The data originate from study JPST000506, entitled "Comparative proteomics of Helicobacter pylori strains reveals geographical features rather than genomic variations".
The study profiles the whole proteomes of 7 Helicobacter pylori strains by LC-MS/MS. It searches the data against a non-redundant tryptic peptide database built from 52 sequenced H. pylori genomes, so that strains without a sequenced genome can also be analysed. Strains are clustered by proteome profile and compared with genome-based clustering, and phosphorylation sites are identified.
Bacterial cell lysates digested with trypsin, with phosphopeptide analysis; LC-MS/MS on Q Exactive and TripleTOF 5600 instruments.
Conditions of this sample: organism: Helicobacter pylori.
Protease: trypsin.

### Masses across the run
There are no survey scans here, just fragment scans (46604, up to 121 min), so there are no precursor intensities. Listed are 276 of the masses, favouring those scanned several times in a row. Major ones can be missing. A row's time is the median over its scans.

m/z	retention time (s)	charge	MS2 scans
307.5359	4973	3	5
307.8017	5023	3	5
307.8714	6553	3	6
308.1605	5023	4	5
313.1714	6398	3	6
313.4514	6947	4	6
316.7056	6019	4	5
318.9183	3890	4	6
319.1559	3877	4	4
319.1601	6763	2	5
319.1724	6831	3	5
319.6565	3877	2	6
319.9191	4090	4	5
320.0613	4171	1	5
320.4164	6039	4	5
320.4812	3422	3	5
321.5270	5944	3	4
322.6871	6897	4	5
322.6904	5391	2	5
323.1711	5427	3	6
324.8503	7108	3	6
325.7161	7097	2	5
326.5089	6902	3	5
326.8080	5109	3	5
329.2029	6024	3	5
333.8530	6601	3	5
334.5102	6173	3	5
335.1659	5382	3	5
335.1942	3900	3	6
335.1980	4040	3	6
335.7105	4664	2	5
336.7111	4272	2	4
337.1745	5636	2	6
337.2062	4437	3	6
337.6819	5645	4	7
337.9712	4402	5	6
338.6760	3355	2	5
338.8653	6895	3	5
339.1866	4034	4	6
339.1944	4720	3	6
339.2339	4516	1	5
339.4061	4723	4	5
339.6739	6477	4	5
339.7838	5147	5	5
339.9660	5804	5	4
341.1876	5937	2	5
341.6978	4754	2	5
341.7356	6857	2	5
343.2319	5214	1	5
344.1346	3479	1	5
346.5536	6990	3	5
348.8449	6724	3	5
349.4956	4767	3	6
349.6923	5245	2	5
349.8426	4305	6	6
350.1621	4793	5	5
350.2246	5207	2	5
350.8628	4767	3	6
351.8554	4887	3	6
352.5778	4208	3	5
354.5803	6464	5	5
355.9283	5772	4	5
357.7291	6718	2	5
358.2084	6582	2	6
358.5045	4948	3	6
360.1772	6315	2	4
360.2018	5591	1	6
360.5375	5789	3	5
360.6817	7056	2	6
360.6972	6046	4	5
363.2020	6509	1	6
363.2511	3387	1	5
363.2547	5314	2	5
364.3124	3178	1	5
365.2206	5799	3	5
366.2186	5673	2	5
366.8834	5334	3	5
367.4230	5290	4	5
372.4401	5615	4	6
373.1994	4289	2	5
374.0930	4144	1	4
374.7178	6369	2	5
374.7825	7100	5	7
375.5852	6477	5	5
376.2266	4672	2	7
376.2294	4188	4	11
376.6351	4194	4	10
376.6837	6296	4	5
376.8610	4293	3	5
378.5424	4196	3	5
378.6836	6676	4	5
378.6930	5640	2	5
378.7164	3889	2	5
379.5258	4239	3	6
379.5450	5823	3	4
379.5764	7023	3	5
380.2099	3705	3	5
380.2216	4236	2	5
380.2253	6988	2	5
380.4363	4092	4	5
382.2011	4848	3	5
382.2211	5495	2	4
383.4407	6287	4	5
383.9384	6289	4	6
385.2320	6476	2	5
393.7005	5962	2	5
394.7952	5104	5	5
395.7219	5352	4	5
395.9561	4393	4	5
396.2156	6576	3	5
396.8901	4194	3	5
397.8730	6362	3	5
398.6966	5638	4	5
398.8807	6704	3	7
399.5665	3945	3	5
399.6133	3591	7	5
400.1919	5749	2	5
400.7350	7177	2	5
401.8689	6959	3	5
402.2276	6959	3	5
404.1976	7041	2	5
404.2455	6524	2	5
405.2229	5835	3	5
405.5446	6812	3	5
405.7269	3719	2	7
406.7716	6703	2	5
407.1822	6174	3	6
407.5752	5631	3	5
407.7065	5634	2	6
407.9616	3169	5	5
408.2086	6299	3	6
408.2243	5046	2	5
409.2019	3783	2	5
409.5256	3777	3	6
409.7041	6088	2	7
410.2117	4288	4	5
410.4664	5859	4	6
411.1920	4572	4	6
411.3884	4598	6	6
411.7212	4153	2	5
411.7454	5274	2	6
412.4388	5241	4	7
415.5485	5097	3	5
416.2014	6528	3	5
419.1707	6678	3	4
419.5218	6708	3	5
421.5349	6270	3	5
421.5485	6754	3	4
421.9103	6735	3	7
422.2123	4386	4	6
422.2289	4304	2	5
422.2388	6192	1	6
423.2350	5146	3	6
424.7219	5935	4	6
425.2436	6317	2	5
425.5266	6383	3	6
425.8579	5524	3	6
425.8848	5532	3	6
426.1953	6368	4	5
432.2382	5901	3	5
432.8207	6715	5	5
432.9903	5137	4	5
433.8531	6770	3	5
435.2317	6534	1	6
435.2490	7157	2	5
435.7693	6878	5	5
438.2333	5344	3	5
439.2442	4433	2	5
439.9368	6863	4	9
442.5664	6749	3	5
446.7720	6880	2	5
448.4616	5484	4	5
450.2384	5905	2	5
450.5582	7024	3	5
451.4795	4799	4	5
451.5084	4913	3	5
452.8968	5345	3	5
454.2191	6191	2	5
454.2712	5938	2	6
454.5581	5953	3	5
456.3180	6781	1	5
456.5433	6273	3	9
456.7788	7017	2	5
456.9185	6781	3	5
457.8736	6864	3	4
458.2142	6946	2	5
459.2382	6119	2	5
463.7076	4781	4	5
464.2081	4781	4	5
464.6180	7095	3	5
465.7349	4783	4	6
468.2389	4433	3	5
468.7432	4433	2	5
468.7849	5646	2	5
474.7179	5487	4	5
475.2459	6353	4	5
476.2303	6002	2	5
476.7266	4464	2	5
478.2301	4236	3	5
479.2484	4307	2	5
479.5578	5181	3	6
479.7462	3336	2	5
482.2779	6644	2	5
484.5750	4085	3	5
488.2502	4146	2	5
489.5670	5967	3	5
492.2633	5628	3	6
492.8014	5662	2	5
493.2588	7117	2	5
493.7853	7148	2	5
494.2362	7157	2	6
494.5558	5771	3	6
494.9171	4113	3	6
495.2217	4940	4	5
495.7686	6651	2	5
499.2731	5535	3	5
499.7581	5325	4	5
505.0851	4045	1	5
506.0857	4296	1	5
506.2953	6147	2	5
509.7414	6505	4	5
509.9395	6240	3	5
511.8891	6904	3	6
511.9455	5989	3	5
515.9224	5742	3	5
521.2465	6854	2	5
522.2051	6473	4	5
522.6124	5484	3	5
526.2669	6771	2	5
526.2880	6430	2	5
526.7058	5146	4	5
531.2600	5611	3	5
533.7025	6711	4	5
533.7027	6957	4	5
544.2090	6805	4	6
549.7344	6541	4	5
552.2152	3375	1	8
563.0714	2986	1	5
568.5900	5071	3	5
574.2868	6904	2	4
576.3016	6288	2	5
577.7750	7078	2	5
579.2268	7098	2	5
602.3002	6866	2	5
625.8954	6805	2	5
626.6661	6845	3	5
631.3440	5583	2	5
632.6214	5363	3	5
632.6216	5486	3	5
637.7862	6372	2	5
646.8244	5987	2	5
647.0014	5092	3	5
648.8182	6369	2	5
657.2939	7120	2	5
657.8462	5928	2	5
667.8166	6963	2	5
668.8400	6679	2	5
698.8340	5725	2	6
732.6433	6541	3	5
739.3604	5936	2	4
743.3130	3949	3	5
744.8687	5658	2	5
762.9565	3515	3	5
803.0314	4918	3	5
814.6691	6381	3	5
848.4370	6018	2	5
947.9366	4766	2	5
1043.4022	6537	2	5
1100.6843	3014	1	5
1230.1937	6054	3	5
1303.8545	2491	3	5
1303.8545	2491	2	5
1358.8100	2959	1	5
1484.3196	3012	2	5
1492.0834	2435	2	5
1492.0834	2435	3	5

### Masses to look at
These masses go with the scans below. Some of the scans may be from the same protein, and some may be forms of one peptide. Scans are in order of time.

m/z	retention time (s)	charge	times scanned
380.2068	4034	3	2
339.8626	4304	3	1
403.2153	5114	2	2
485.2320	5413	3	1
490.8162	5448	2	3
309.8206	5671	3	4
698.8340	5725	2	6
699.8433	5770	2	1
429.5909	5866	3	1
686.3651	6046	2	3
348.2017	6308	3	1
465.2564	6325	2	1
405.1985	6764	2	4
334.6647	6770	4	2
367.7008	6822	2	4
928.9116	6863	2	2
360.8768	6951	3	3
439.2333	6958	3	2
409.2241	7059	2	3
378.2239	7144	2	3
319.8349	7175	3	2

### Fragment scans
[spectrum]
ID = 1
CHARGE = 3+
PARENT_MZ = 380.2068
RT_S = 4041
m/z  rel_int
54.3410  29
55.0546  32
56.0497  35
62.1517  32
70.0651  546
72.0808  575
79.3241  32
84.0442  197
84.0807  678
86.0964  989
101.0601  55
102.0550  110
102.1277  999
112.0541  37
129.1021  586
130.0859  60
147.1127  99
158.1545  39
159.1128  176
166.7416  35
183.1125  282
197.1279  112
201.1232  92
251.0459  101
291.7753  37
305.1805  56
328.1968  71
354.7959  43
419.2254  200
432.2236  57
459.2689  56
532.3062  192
Top hit: not identified

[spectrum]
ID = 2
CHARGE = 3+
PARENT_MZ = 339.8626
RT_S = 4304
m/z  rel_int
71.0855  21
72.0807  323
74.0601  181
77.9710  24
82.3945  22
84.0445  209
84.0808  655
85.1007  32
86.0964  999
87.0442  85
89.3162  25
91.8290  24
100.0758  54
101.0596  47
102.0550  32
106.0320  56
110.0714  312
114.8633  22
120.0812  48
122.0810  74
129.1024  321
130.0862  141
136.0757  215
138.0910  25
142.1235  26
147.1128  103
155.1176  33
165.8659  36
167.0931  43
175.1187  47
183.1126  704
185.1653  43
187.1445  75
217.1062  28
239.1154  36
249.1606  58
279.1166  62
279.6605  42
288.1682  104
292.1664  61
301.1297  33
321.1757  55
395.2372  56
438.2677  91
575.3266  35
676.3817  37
Top hit: EVITHYKK
Match confidence: favoured, 80%
Alternatives: anything else (outside chance, 20%)
Source protein: Serine--tRNA ligase (serS, P56458), if the peptide is right
Fragment matches: 86.0964 Imm-L/I, 84.0808 Imm-K-NH3, 72.0807 Imm-V, 129.1024 y1-H2O+, 110.0714 Imm-H, 136.0757 Imm-Y, 84.0445 Imm-E-H2O, 74.0601 y1++, 130.0862 y1-NH3+, 288.1682 y4++, 147.1128 y1+, 438.2677 y3+, 292.1664 internal YK, 395.2372 y6++, 279.6605 y4-NH3++, 676.3817 y5+, 239.1154 internal TH, 575.3266 y4+, 301.1297 internal HY, 102.0550 a1+

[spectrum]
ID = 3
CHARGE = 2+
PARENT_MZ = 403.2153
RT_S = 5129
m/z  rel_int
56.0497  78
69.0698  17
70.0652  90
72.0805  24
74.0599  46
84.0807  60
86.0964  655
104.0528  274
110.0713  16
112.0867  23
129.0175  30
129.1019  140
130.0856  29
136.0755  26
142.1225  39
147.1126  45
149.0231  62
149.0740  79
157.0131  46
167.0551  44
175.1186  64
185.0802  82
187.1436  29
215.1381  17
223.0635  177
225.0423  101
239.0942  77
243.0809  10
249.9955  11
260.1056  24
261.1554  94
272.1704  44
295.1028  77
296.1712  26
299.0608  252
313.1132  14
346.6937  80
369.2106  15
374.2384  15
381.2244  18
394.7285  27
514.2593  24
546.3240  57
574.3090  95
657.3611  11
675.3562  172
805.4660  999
Top hit: MQTAINK
Match confidence: probable, 90%
Alternatives: -
Source protein: Chemotaxis protein (CV728_07105, A0A518YGP1)
Fragment matches: 86.0964 Imm-L/I, 104.0528 Imm-M, 129.1019 y1-H2O+, 261.1554 y2+, 84.0807 Imm-K-NH3, 546.3240 y5+, 74.0599 Imm-T, 147.1126 y1+, 130.0856 y1-NH3+, 260.1056 b2+, 374.2384 y3+, 657.3611 y6-NH3+, 243.0809 b2-NH3+

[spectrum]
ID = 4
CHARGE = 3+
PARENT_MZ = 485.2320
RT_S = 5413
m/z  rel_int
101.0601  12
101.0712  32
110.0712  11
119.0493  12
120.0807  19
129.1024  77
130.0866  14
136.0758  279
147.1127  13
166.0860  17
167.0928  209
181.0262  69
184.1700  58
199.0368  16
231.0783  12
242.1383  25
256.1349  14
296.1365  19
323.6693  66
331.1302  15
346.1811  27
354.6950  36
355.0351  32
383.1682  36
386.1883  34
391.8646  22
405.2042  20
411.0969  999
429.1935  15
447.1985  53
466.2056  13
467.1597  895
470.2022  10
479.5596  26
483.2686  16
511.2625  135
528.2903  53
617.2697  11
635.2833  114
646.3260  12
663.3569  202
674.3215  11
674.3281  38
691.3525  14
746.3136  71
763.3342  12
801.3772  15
Top hit: KRENYQSTH[+57.0215]SF
Match confidence: favoured, 75%
Alternatives: anything else (outside chance, 25%)
Source protein: Hydrogenase/urease maturation factor HypB (hypB, O25560), if the peptide is right
Fragment matches: 136.0758 Imm-Y, 663.3569 a5+, 511.2625 b4-NH3+, 635.2833 y5+, 746.3136 y6-NH3+, 528.2903 b4+, 447.1985 y3+, 674.3281 b5-NH3+, 383.1682 internal STH[+57.0215], 101.0712 Imm-Q, 346.1811 b5++, 479.5596 parent-NH3+++, 120.0807 Imm-F, 166.0860 y1+, 429.1935 y3-H2O+, 256.1349 b4-NH3++, 691.3525 b5+, 763.3342 y6+, 110.0712 Imm-H, 617.2697 y5-H2O+, 470.2022 internal STH[+57.0215]S

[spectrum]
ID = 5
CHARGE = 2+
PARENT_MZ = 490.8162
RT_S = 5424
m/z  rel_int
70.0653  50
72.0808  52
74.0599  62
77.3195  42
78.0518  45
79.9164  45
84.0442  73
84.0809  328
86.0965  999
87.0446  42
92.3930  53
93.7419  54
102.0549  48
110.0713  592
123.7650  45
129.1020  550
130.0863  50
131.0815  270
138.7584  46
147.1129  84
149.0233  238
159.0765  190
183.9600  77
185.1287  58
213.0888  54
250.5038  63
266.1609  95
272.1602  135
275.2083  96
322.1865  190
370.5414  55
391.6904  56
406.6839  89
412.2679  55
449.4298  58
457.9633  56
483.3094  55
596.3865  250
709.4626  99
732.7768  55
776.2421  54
Top hit: SALLLAHKK
Match confidence: uncertain, 50%
Alternatives: SAILLAHKK (uncertain, 50%)
Source protein: SH3 domain-containing protein (F7218_02150, A0A7K1NZ34)
Fragment matches (first sequence): 86.0965 Imm-L/I, 110.0713 Imm-H, 129.1020 y1-H2O+, 84.0809 Imm-K-NH3, 131.0815 a2+, 596.3865 y5+, 322.1865 internal LAH, 159.0765 b2+, 272.1602 b3+, 709.4626 y6+, 275.2083 y2+, 266.1609 internal HK, 147.1129 y1+, 185.1287 internal AL, 483.3094 y4+, 412.2679 y3+, 130.0863 y1-NH3+

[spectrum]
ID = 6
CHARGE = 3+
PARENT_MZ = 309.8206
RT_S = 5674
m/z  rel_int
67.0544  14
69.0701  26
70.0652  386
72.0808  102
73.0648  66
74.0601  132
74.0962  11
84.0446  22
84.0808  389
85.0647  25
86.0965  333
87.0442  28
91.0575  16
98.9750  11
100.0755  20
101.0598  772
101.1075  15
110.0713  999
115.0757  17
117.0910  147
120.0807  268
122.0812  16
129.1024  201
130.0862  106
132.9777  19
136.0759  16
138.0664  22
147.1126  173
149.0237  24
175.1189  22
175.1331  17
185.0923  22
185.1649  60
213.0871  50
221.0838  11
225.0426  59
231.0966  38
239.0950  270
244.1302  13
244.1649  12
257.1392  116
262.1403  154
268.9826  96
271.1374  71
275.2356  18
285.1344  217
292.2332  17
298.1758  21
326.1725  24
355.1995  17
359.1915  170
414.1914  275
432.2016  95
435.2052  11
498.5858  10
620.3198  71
Top hit: HFFHPDK
Match confidence: probable, 90%
Alternatives: -
Source protein: Outer membrane protein (F7218_01095, A0A7K1NYL6)
Fragment matches: 110.0713 Imm-H, 84.0808 Imm-K-NH3, 70.0652 Imm-P, 414.1914 b3-H2O+, 120.0807 Imm-F, 285.1344 b2+, 129.1024 y1-H2O+, 147.1126 y1+, 359.1915 y3+, 262.1403 y2+, 74.0601 y1++, 257.1392 a2+, 130.0862 y1-NH3+, 432.2016 b3+, 213.0871 internal PD, 185.0923 internal PD-CO, 101.1075 Imm-K, 244.1302 y2-H2O+

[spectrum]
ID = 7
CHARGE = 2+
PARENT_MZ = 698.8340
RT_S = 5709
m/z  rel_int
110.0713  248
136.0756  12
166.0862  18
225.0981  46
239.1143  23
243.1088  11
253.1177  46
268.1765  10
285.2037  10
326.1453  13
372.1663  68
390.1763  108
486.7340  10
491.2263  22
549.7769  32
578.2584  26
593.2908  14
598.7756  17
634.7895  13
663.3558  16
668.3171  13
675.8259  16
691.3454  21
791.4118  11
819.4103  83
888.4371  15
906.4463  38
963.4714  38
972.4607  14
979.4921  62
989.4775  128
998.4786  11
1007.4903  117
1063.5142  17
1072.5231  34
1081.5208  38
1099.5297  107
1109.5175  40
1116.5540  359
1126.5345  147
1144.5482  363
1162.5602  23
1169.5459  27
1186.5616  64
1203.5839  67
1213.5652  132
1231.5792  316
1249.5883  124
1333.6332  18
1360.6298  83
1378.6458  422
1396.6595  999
Top hit: KRENYQSTHSF
Match confidence: secure, 99%
Alternatives: -
Source protein: Hydrogenase/urease maturation factor HypB (hypB, O25560)
Fragment matches: 1396.6595 parent+, 1144.5482 b9+, 1116.5540 a9+, 1231.5792 b10+, 110.0713 Imm-H, 1126.5345 b9-H2O+, 1213.5652 b10-H2O+, 989.4775 b8-H2O+, 1007.4903 b8+, 390.1763 y3+, 819.4103 b6+, 372.1663 y3-H2O+, 1203.5839 a10+, 979.4921 a8+, 253.1177 y2+, 225.0981 internal HS, 906.4463 b7+, 578.2584 y5+, 239.1143 internal TH, 491.2263 y4+, 691.3454 b5+, 166.0862 y1+, 663.3558 a5+, 888.4371 b7-H2O+, 634.7895 y10++, 326.1453 internal STH, 136.0756 Imm-Y, 791.4118 a6+, 268.1765 b2-NH3+, 285.2037 b2+

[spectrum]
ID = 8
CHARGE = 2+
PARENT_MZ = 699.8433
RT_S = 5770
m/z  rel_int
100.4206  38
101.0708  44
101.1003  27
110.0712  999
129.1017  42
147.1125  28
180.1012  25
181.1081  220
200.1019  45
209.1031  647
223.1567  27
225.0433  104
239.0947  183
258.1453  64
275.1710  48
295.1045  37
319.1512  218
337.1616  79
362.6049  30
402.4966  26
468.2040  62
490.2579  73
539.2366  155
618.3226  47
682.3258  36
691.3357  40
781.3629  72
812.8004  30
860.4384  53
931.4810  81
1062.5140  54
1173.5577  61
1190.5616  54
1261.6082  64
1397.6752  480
Top hit: HAQMALEQSQQK
Match confidence: secure, 99%
Alternatives: -
Source protein: Uncharacterized protein (BB451_07190, A0AB73RHY1)
Fragment matches: 110.0712 Imm-H, 209.1031 b2+, 181.1081 a2+, 319.1512 b3-H2O+, 539.2366 b5+, 931.4810 y8+, 337.1616 b3+, 490.2579 y4+, 781.3629 b7+, 258.1453 y2-NH3+, 1261.6082 y11+, 468.2040 b4+, 1173.5577 y10-NH3+, 1062.5140 y9+, 1190.5616 y10+, 860.4384 y7+, 275.1710 y2+, 618.3226 y5+, 200.1019 internal AQ, 101.0708 Imm-Q, 129.1017 y1-H2O+, 691.3357 parent-NH3++, 147.1125 y1+

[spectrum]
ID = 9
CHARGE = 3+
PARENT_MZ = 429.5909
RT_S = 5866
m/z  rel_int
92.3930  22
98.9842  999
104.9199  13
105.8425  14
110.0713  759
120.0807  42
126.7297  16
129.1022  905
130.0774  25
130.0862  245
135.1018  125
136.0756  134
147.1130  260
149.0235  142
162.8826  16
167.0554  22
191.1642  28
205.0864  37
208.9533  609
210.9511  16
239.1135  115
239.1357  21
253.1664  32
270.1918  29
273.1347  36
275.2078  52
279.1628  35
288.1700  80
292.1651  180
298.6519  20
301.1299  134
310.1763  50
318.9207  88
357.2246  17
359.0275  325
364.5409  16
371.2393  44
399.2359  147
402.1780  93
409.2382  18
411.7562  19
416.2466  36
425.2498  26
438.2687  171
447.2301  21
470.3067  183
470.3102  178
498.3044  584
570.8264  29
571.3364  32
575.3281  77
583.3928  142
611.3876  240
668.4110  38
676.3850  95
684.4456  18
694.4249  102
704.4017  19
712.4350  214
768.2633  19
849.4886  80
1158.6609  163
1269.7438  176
Top hit: LREVITHYKK
Match confidence: secure, 99%
Alternatives: -
Source protein: Serine--tRNA ligase (serS, P56458)
Fragment matches: 129.1022 y1-H2O+, 110.0713 Imm-H, 498.3044 b4+, 147.1130 y1+, 130.0862 y1-NH3+, 611.3876 b5+, 712.4350 b6+, 470.3102 a4+, 438.2687 y3+, 399.2359 b3+, 583.3928 a5+, 136.0756 Imm-Y, 694.4249 b6-H2O+, 676.3850 y5+, 402.1780 internal THY, 288.1700 y4++, 849.4886 b7+, 575.3281 y4+, 275.2078 y2+, 371.2393 a3+, 416.2466 b7-H2O++, 253.1664 b2-NH3+, 570.8264 b9++, 270.1918 b2+, 425.2498 b7++

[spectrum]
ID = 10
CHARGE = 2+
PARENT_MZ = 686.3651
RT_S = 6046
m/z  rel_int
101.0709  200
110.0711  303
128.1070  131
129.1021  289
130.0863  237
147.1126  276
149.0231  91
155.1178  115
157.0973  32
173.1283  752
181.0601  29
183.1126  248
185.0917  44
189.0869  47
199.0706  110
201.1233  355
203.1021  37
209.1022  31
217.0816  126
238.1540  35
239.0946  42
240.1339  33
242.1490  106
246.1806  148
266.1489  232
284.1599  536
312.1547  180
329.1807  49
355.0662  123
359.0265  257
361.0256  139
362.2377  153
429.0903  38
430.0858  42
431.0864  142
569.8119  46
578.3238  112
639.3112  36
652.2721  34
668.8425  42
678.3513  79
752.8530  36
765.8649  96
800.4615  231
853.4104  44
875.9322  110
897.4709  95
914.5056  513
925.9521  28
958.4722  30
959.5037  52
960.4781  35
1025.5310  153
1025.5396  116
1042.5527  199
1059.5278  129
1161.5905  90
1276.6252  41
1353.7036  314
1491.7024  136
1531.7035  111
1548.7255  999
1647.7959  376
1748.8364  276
Top hit: ESLQNNPNLSKK
Match confidence: secure, 99%
Alternatives: -
Source protein: Hydrogenase/urease maturation factor HypB (hypB, O25560)
Fragment matches: 914.5056 y8+, 129.1021 y1-H2O+, 147.1126 y1+, 130.0863 y1-NH3+, 800.4615 y7+, 101.0709 Imm-Q, 1042.5527 y9+, 312.1547 b3-H2O+, 362.2377 y3+, 217.0816 b2+, 1025.5396 y9-NH3+, 578.3238 y10++, 199.0706 b2-H2O+, 897.4709 y8-NH3+, 329.1807 internal SLQ, 189.0869 a2+, 569.8119 y10-NH3++

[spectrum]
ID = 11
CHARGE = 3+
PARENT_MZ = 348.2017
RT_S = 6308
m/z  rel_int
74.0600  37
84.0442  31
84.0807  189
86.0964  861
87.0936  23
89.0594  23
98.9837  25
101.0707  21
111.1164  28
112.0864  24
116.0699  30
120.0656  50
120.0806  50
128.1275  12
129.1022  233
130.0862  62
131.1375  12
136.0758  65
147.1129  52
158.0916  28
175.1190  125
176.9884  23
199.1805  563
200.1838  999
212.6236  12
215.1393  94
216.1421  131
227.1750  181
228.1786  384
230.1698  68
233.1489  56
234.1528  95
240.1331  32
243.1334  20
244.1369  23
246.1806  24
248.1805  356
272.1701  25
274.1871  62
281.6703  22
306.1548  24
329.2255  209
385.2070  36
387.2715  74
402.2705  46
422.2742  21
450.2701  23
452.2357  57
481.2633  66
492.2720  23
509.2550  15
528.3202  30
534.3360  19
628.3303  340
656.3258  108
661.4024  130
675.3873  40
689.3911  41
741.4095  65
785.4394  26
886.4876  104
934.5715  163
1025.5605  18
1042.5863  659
Top hit: RTH[+57.0215]GFLVR
Match confidence: favoured, 75%
Alternatives: anything else (outside chance, 25%)
Source protein: Large ribosomal subunit protein bL34 (rpmH, P66246), if the peptide is right
Fragment matches: 86.0964 Imm-L/I, 1042.5863 parent+, 628.3303 a5+, 175.1190 y1+, 656.3258 b5+, 886.4876 y7+, 387.2715 y3+, 481.2633 a4+, 274.1871 y2+, 452.2357 b3+, 120.0806 Imm-F, 74.0600 Imm-T, 385.2070 b6++, 158.0916 y1-NH3+, 785.4394 y6+, 112.0864 Imm-R-NH3, 534.3360 y4+, 509.2550 b4+

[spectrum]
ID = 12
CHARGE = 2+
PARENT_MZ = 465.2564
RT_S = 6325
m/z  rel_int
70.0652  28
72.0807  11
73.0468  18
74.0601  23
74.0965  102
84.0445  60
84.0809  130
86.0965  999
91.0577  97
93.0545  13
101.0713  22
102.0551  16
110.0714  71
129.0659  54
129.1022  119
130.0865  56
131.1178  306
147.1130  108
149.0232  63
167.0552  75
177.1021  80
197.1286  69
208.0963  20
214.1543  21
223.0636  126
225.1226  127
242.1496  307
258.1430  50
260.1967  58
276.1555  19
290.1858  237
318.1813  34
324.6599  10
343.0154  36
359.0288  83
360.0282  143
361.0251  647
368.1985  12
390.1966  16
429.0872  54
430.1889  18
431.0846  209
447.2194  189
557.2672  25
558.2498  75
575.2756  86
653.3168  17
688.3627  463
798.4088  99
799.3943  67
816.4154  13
Top hit: LQLQGNEK
Match confidence: secure, 99%
Alternatives: -
Source protein: 6,7-dimethyl-8-ribityllumazine synthase (ribH, Q9ZN56)
Fragment matches: 86.0965 Imm-L/I, 688.3627 y6+, 242.1496 b2+, 447.2194 y4+, 84.0809 Imm-K-NH3, 225.1226 b2-NH3+, 129.1022 y1-H2O+, 147.1130 y1+, 798.4088 y7-H2O+, 575.2756 y5+, 558.2498 y5-NH3+, 799.3943 y7-NH3+, 84.0445 Imm-E-H2O, 130.0865 y1-NH3+, 258.1430 y2-H2O+, 557.2672 y5-H2O+, 101.0713 Imm-Q, 214.1543 a2+, 276.1555 y2+, 430.1889 y4-NH3+, 390.1966 y3+, 102.0551 Imm-E, 816.4154 y7+

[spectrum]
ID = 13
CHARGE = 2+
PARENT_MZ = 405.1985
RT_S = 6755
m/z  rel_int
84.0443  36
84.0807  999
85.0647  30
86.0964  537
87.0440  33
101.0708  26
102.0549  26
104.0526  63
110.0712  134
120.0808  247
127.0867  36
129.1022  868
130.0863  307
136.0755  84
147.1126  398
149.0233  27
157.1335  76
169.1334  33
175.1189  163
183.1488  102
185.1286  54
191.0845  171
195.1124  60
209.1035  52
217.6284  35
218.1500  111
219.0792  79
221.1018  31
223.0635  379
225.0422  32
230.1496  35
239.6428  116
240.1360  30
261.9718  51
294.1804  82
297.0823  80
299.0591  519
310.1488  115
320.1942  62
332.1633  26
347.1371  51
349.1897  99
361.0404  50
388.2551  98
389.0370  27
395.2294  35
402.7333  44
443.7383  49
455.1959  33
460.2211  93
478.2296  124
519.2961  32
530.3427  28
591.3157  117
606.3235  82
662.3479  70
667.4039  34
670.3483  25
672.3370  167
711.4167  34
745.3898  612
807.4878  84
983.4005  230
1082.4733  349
Top hit: M[+15.9949]ALEMAK
Match confidence: secure, 99%
Alternatives: -
Source protein: 3-oxoacyl-[acyl-carrier-protein] synthase 2 (EC547_02795, A0AB37UZL3)
Fragment matches: 84.0807 Imm-K-NH3, 129.1022 y1-H2O+, 86.0964 Imm-L/I, 147.1126 y1+, 130.0863 y1-NH3+, 191.0845 a2+, 478.2296 y4+, 591.3157 y5+, 218.1500 y2+, 349.1897 y3+, 460.2211 y4-H2O+, 219.0792 b2+, 662.3479 y6+, 104.0526 Imm-M, 84.0443 Imm-E-H2O, 332.1633 b3+, 102.0549 Imm-E

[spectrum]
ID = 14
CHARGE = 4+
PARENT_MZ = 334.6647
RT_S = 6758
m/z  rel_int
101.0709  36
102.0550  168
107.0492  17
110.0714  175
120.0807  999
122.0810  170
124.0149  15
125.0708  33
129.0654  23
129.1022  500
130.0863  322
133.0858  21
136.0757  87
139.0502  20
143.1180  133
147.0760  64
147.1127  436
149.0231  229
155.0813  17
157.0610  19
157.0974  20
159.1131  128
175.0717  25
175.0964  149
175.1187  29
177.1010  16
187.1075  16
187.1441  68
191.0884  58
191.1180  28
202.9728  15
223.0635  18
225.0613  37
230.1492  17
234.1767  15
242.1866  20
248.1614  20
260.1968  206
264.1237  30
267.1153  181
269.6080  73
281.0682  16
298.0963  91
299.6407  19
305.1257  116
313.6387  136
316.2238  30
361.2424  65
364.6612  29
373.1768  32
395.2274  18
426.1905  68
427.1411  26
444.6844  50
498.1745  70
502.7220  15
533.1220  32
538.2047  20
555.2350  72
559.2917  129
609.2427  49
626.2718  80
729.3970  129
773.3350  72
Top hit: KC[+57.0215]HEAFDSTLK
Match confidence: secure, 99%
Alternatives: -
Source protein: Uncharacterized protein (BB451_07190, A0AB73RHY1)
Fragment matches: 120.0807 Imm-F, 129.1022 y1-H2O+, 147.1127 y1+, 130.0863 y1-NH3+, 260.1968 y2+, 110.0714 Imm-H, 102.0550 Imm-E, 313.6387 b5++, 305.1257 b5-NH3++, 298.0963 internal C[+57.0215]H, 626.2718 b5+, 269.6080 b4-NH3++, 555.2350 b4+, 773.3350 b6+, 498.1745 internal C[+57.0215]HEA, 426.1905 b3+, 361.2424 y3+, 444.6844 b7++, 609.2427 b5-NH3+, 427.1411 internal C[+57.0215]HE, 538.2047 b4-NH3+, 242.1866 y2-H2O+

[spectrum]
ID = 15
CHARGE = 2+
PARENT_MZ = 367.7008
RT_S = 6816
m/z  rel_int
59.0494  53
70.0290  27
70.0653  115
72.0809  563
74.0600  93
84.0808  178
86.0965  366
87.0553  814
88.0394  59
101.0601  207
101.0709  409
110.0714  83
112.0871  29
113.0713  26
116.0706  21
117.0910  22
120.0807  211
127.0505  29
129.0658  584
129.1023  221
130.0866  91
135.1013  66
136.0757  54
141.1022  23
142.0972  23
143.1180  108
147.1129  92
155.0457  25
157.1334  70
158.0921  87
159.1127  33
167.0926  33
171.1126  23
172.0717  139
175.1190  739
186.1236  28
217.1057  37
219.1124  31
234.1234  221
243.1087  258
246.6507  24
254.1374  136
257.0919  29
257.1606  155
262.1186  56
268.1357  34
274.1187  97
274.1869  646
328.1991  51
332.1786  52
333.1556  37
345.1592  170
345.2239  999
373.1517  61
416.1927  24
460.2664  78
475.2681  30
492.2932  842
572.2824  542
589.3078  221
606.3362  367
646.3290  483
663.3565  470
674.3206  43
Top hit: AGNFAVR
Match confidence: secure, 99%
Alternatives: -
Source protein: Chemotaxis protein (CV728_07105, A0A518YGP1)
Fragment matches: 345.2239 y3+, 492.2932 y4+, 87.0553 Imm-N, 175.1190 y1+, 274.1869 y2+, 129.0658 b2+, 72.0809 Imm-V, 646.3290 y6-NH3+, 663.3565 y6+, 101.0709 a2+, 606.3362 y5+, 243.1087 b3+, 589.3078 y5-NH3+, 234.1234 internal NF-CO, 120.0807 Imm-F, 257.1606 y2-NH3+, 172.0717 internal GN, 143.1180 internal AV-CO, 158.0921 y1-NH3+, 373.1517 b4-NH3+, 262.1186 internal NF, 332.1786 y6++, 328.1991 y3-NH3+, 333.1556 internal NFA, 219.1124 internal FA, 475.2681 y4-NH3+, 112.0871 Imm-R-NH3, 246.6507 y4++, 171.1126 internal AV

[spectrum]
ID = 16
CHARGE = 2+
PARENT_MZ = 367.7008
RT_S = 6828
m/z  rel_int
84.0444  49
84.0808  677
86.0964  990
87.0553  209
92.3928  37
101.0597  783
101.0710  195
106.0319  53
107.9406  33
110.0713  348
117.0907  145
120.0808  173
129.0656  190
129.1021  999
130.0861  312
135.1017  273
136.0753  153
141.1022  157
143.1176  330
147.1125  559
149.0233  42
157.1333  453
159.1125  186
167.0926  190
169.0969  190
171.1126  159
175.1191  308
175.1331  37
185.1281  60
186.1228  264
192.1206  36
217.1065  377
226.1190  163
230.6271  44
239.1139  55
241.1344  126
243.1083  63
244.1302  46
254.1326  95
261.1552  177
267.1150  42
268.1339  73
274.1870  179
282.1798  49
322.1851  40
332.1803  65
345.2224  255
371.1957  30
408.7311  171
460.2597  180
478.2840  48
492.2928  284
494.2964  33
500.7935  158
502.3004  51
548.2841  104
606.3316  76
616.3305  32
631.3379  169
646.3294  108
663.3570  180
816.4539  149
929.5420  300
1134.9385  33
The same precursor as scan 15 and at about the same time. Shared peaks include scan 15's b3+, y1+, y2+, y3+, y4+, y5+, y6+ and y6++.
Top hit: AGNFAVR
Match confidence: secure, 99%
Alternatives: -
Source protein: Chemotaxis protein (CV728_07105, A0A518YGP1)
Fragment matches: 175.1191 y1+, 492.2928 y4+, 345.2224 y3+, 87.0553 Imm-N, 101.0710 a2+, 129.0656 b2+, 663.3570 y6+, 274.1870 y2+, 120.0808 Imm-F, 646.3294 y6-NH3+, 606.3316 y5+, 332.1803 y6++, 243.1083 b3+

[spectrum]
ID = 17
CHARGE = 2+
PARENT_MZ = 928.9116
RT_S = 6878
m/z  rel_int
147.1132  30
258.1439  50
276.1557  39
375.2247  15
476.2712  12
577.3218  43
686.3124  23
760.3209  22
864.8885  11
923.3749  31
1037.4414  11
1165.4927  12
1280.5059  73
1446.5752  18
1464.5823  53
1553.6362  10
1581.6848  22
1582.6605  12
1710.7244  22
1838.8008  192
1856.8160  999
Top hit: ERESEEYNQDTTVEK
Match confidence: secure, 99%
Alternatives: -
Source protein: Penicillin-binding protein activator LpoB (lpoB, A0AB37UYN0)
Fragment matches: 1856.8160 parent+, 1280.5059 b10+, 1464.5823 b12-H2O+, 258.1439 y2-H2O+, 577.3218 y5+, 276.1557 y2+, 923.3749 b7+, 147.1132 y1+, 1710.7244 b14+, 1581.6848 b13+, 760.3209 b6+, 375.2247 y3+, 1165.4927 b9+, 476.2712 y4+

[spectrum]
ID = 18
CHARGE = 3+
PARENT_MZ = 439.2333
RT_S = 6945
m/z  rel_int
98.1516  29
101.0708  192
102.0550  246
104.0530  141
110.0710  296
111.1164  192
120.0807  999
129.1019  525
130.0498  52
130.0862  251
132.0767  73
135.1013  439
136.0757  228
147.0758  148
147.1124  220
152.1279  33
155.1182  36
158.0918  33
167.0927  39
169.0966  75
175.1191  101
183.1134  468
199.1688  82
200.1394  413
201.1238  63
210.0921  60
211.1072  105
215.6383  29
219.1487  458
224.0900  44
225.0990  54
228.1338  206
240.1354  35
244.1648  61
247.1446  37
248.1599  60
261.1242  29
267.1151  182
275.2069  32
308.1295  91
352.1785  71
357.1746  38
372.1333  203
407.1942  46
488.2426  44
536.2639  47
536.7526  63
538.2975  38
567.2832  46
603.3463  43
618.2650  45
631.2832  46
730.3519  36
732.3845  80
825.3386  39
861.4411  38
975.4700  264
Top hit: ININEEEAQKK
Match confidence: secure, 99%
Alternatives: -
Source protein: Aspartate--tRNA(Asp/Asn) ligase (aspS, A0A7K1P144)
Fragment matches: 129.1019 y1-H2O+, 200.1394 a2+, 975.4700 y8+, 130.0862 y1-NH3+, 102.0550 Imm-E, 147.1124 y1+, 228.1338 b2+, 101.0708 Imm-Q, 211.1072 b2-NH3+, 732.3845 y6+, 536.2639 y9-NH3++, 567.2832 b5-NH3+, 488.2426 y8++, 603.3463 y5+, 861.4411 y7+, 357.1746 internal INE, 275.2069 y2+

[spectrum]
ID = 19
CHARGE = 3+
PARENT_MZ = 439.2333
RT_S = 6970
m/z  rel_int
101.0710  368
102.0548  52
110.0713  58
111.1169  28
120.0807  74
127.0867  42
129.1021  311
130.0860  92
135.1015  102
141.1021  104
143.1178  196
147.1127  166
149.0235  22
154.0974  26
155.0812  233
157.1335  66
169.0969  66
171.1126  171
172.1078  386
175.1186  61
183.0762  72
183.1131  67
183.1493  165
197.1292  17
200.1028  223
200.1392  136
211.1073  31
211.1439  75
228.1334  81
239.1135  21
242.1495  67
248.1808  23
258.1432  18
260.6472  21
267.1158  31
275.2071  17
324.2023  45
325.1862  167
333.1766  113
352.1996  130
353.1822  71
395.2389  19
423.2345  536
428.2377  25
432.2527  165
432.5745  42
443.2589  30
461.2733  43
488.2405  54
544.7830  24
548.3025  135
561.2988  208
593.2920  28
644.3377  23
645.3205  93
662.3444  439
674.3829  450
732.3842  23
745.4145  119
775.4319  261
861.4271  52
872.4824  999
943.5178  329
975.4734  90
The same precursor as scan 18 and at about the same time. The peaks in common include scan 18's b2+, y1+, y2+, y6+, y7+, y8+ and y8++.
Top hit: ININEEEAQKK
Match confidence: probable, 90%
Alternatives: -
Source protein: Aspartate--tRNA(Asp/Asn) ligase (aspS, A0A7K1P144)
Fragment matches: 101.0710 Imm-Q, 129.1021 y1-H2O+, 147.1127 y1+, 200.1392 a2+, 130.0860 y1-NH3+, 975.4734 y8+, 228.1334 b2+, 488.2405 y8++, 102.0548 Imm-E, 861.4271 y7+, 211.1073 b2-NH3+, 593.2920 y10-NH3++, 544.7830 y9++, 732.3842 y6+, 275.2071 y2+
Likely co-fragmented peptide: QAGLAPLNSKGEK, 3+, precursor 438.25. Ions: 200.1028 b2+, 333.1766 y3+, 461.2733 y4+, 548.3025 y5+, 662.3444 y6+, 775.4319 y7+, 872.4824 y8+, 943.5178 y9+

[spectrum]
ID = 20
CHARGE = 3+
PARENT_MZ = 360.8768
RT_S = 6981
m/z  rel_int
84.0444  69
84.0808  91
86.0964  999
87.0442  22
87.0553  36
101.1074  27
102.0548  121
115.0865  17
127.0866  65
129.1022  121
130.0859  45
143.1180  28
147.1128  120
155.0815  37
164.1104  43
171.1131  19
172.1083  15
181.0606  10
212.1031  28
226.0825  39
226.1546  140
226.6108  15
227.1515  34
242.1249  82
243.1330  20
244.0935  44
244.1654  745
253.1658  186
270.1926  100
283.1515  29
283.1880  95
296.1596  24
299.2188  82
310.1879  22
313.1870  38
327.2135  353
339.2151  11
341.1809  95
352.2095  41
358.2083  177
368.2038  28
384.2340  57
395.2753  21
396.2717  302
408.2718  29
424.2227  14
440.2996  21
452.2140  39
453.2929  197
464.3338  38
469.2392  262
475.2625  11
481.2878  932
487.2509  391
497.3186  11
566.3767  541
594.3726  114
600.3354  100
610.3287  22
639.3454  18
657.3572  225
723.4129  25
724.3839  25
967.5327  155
Top hit: LRGPGLENPK
Match confidence: secure, 99%
Alternatives: -
Source protein: Aspartate--tRNA(Asp/Asn) ligase (aspS, A0A7K1P144)
Fragment matches: 86.0964 Imm-L/I, 481.2878 b5+, 244.1654 y2+, 566.3767 a6+, 487.2509 y4+, 327.2135 b3+, 469.2392 y4-H2O+, 657.3572 y6+, 453.2929 a5+, 253.1658 b2-NH3+, 358.2083 y3+, 967.5327 y9+, 226.1546 y2-H2O+, 102.0548 Imm-E, 129.1022 y1-H2O+, 147.1128 y1+, 594.3726 b6+, 600.3354 y5+, 270.1926 b2+, 341.1809 y3-NH3+, 84.0808 Imm-K-NH3, 299.2188 a3+, 84.0444 Imm-E-H2O, 127.0866 b2-NH3++, 130.0859 y1-NH3+, 244.0935 internal EN, 164.1104 b3++, 226.0825 internal EN-H2O, 155.0815 internal GP, 87.0553 Imm-N, 212.1031 internal NP, 368.2038 internal RGPG, 143.1180 internal GL-CO, 101.1074 Imm-K, 723.4129 b7+, 310.1879 b3-NH3+, 243.1330 internal LE, 171.1131 internal GL, 639.3454 y6-H2O+, 475.2625 y9-H2O++

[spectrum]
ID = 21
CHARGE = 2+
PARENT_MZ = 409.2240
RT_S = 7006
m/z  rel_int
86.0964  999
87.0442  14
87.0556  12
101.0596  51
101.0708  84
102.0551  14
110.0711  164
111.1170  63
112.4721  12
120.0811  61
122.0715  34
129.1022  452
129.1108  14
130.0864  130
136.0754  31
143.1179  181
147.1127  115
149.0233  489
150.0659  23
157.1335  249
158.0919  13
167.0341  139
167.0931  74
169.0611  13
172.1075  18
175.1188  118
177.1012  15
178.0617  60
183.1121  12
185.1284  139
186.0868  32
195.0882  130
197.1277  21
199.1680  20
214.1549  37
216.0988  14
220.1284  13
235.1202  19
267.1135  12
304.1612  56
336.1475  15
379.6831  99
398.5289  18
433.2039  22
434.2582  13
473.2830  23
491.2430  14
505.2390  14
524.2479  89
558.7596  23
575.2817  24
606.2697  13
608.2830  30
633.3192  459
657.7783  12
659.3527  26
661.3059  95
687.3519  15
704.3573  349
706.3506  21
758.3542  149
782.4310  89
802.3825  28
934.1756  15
Top hit: IASLEER
Match confidence: favoured, 70%
Alternatives: anything else (outside chance, 30%)
Source protein: Anaphase-promoting protein (EGV97_07990, A0A7Z6UYW7), if the peptide is right
Fragment matches: 86.0964 Imm-L/I, 633.3192 y5+, 704.3573 y6+, 157.1335 a2+, 185.1284 b2+, 175.1188 y1+, 304.1612 y2+, 433.2039 y3+, 102.0551 Imm-E, 158.0919 y1-NH3+

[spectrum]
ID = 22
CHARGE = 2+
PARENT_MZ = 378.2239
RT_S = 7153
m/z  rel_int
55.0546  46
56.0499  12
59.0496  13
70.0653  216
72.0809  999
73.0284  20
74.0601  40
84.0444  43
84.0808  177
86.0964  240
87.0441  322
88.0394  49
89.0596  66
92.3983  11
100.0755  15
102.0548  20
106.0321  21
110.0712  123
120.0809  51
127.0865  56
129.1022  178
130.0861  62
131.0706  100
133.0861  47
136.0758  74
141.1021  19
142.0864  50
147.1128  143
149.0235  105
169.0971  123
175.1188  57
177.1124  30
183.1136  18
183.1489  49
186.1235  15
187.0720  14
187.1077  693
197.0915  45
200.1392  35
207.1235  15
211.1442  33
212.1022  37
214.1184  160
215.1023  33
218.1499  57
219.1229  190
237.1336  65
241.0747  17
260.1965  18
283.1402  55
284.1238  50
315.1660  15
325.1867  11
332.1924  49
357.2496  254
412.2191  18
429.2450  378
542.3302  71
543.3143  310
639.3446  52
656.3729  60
Top hit: VNLPNAK
Match confidence: secure, 99%
Alternatives: -
Source protein: a variant or close relative of Biopolymer transport protein ExbD (exbD, A0A1Q2QV09)
Fragment matches: 72.0809 Imm-V, 429.2450 y4+, 86.0964 Imm-L/I, 70.0653 Imm-P, 129.1022 y1-H2O+, 84.0808 Imm-K-NH3, 214.1184 b2+, 147.1128 y1+, 542.3302 y5+, 130.0861 y1-NH3+, 656.3729 y6+, 218.1499 y2+, 283.1402 internal PNA, 639.3446 y6-NH3+, 332.1924 y3+, 183.1489 internal LP-CO, 197.0915 b2-NH3+, 212.1022 internal PN, 200.1392 y2-H2O+, 211.1442 internal LP, 412.2191 y4-NH3+, 315.1660 y3-NH3+, 186.1235 a2+, 325.1867 internal NLP

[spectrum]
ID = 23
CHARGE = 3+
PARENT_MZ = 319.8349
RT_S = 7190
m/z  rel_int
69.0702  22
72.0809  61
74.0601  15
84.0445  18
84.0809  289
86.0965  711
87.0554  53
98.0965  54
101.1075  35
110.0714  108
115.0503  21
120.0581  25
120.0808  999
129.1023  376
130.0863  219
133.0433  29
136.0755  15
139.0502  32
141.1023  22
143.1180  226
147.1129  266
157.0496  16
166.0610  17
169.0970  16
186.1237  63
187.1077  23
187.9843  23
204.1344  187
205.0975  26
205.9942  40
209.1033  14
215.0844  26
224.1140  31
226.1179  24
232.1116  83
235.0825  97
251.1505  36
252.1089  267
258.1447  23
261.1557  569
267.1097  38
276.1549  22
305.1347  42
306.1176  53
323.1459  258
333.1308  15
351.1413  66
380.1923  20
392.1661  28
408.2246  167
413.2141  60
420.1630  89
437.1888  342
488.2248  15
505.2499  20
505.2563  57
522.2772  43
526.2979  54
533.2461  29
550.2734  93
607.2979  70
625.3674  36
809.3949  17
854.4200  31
Top hit: NHANLFGGK
Match confidence: secure, 99%
Alternatives: -
Source protein: ATPase AAA (AA973_01780, A0A1A9H824)
Fragment matches: 120.0808 Imm-F, 86.0965 Imm-L/I, 261.1557 y3+, 129.1023 y1-H2O+, 437.1888 b4+, 84.0809 Imm-K-NH3, 252.1089 b2+, 147.1129 y1+, 323.1459 b3+, 130.0863 y1-NH3+, 204.1344 y2+, 408.2246 y4+, 110.0714 Imm-H, 235.0825 b2-NH3+, 550.2734 b5+, 420.1630 b4-NH3+, 186.1237 y2-H2O+, 306.1176 b3-NH3+, 87.0554 a1+, 522.2772 a5+, 305.1347 b3-H2O+, 101.1075 Imm-K, 224.1140 a2+, 533.2461 b5-NH3+, 205.0975 internal FG, 187.1077 y2-NH3+, 115.0503 internal GG, 74.0601 y1++, 209.1033 internal HA

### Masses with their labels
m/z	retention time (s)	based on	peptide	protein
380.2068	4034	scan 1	unlabelled	-
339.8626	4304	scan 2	EVITHYKK (uncertain)	serS, if the peptide is right
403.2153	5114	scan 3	MQTAINK	Chemotaxis protein (A0A518YGP1)
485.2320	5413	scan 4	KRENYQSTH[+57.0215]SF (uncertain)	hypB, if the peptide is right
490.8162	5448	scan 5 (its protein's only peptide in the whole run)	SALLLAHKK (I or L uncertain)	SH3 domain-containing protein (A0A7K1NZ34) (rests on one peptide)
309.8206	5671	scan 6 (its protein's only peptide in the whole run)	HFFHPDK	Outer membrane protein (A0A7K1NYL6) (rests on one peptide)
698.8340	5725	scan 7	KRENYQSTHSF	hypB
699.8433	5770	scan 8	HAQMALEQSQQK	Uncharacterized protein (A0AB73RHY1)
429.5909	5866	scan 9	LREVITHYKK	serS
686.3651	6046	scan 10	ESLQNNPNLSKK	hypB
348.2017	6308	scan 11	RTH[+57.0215]GFLVR (uncertain)	rpmH, if the peptide is right
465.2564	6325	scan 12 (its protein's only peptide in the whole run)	LQLQGNEK	ribH (rests on one peptide)
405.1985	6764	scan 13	M[+15.9949]ALEMAK	3-oxoacyl-[acyl-carrier-protein] synthase 2 (A0AB37UZL3)
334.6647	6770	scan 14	KC[+57.0215]HEAFDSTLK	Uncharacterized protein (A0AB73RHY1)
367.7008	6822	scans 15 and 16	AGNFAVR	Chemotaxis protein (A0A518YGP1)
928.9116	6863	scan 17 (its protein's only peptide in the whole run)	ERESEEYNQDTTVEK	lpoB (rests on one peptide)
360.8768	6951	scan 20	LRGPGLENPK	aspS
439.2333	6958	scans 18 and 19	ININEEEAQKK	aspS
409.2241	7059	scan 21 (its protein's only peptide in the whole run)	IASLEER (uncertain)	Anaphase-promoting protein (A0A7Z6UYW7), if the peptide is right (rests on one peptide)
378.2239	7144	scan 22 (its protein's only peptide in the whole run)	VNLPNAK	a variant or close relative of exbD (rests on one peptide)
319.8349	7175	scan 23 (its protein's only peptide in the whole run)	NHANLFGGK	ATPase AAA (A0A1A9H824) (rests on one peptide)

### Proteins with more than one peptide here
- Scans 3, 15 and 16: 2 peptides of Chemotaxis protein (CV728_07105, A0A518YGP1). These scans cover residues 368-374 and 402-408 of its 675 residues.
- Scans 7 and 10: 2 peptides of Hydrogenase/urease maturation factor HypB (hypB, O25560). These scans cover residues 7-18 and 232-242 of its 242 residues. Scan 4 may belong here too.
- Scans 8 and 14: 2 peptides of Uncharacterized protein (BB451_07190, A0AB73RHY1). These scans cover residues 63-73 and 87-98 of its 100 residues.
- Scans 18, 19 and 20: 2 peptides of Aspartate--tRNA(Asp/Asn) ligase (aspS, A0A7K1P144). These scans cover residues 76-85 and 495-505 of its 577 residues.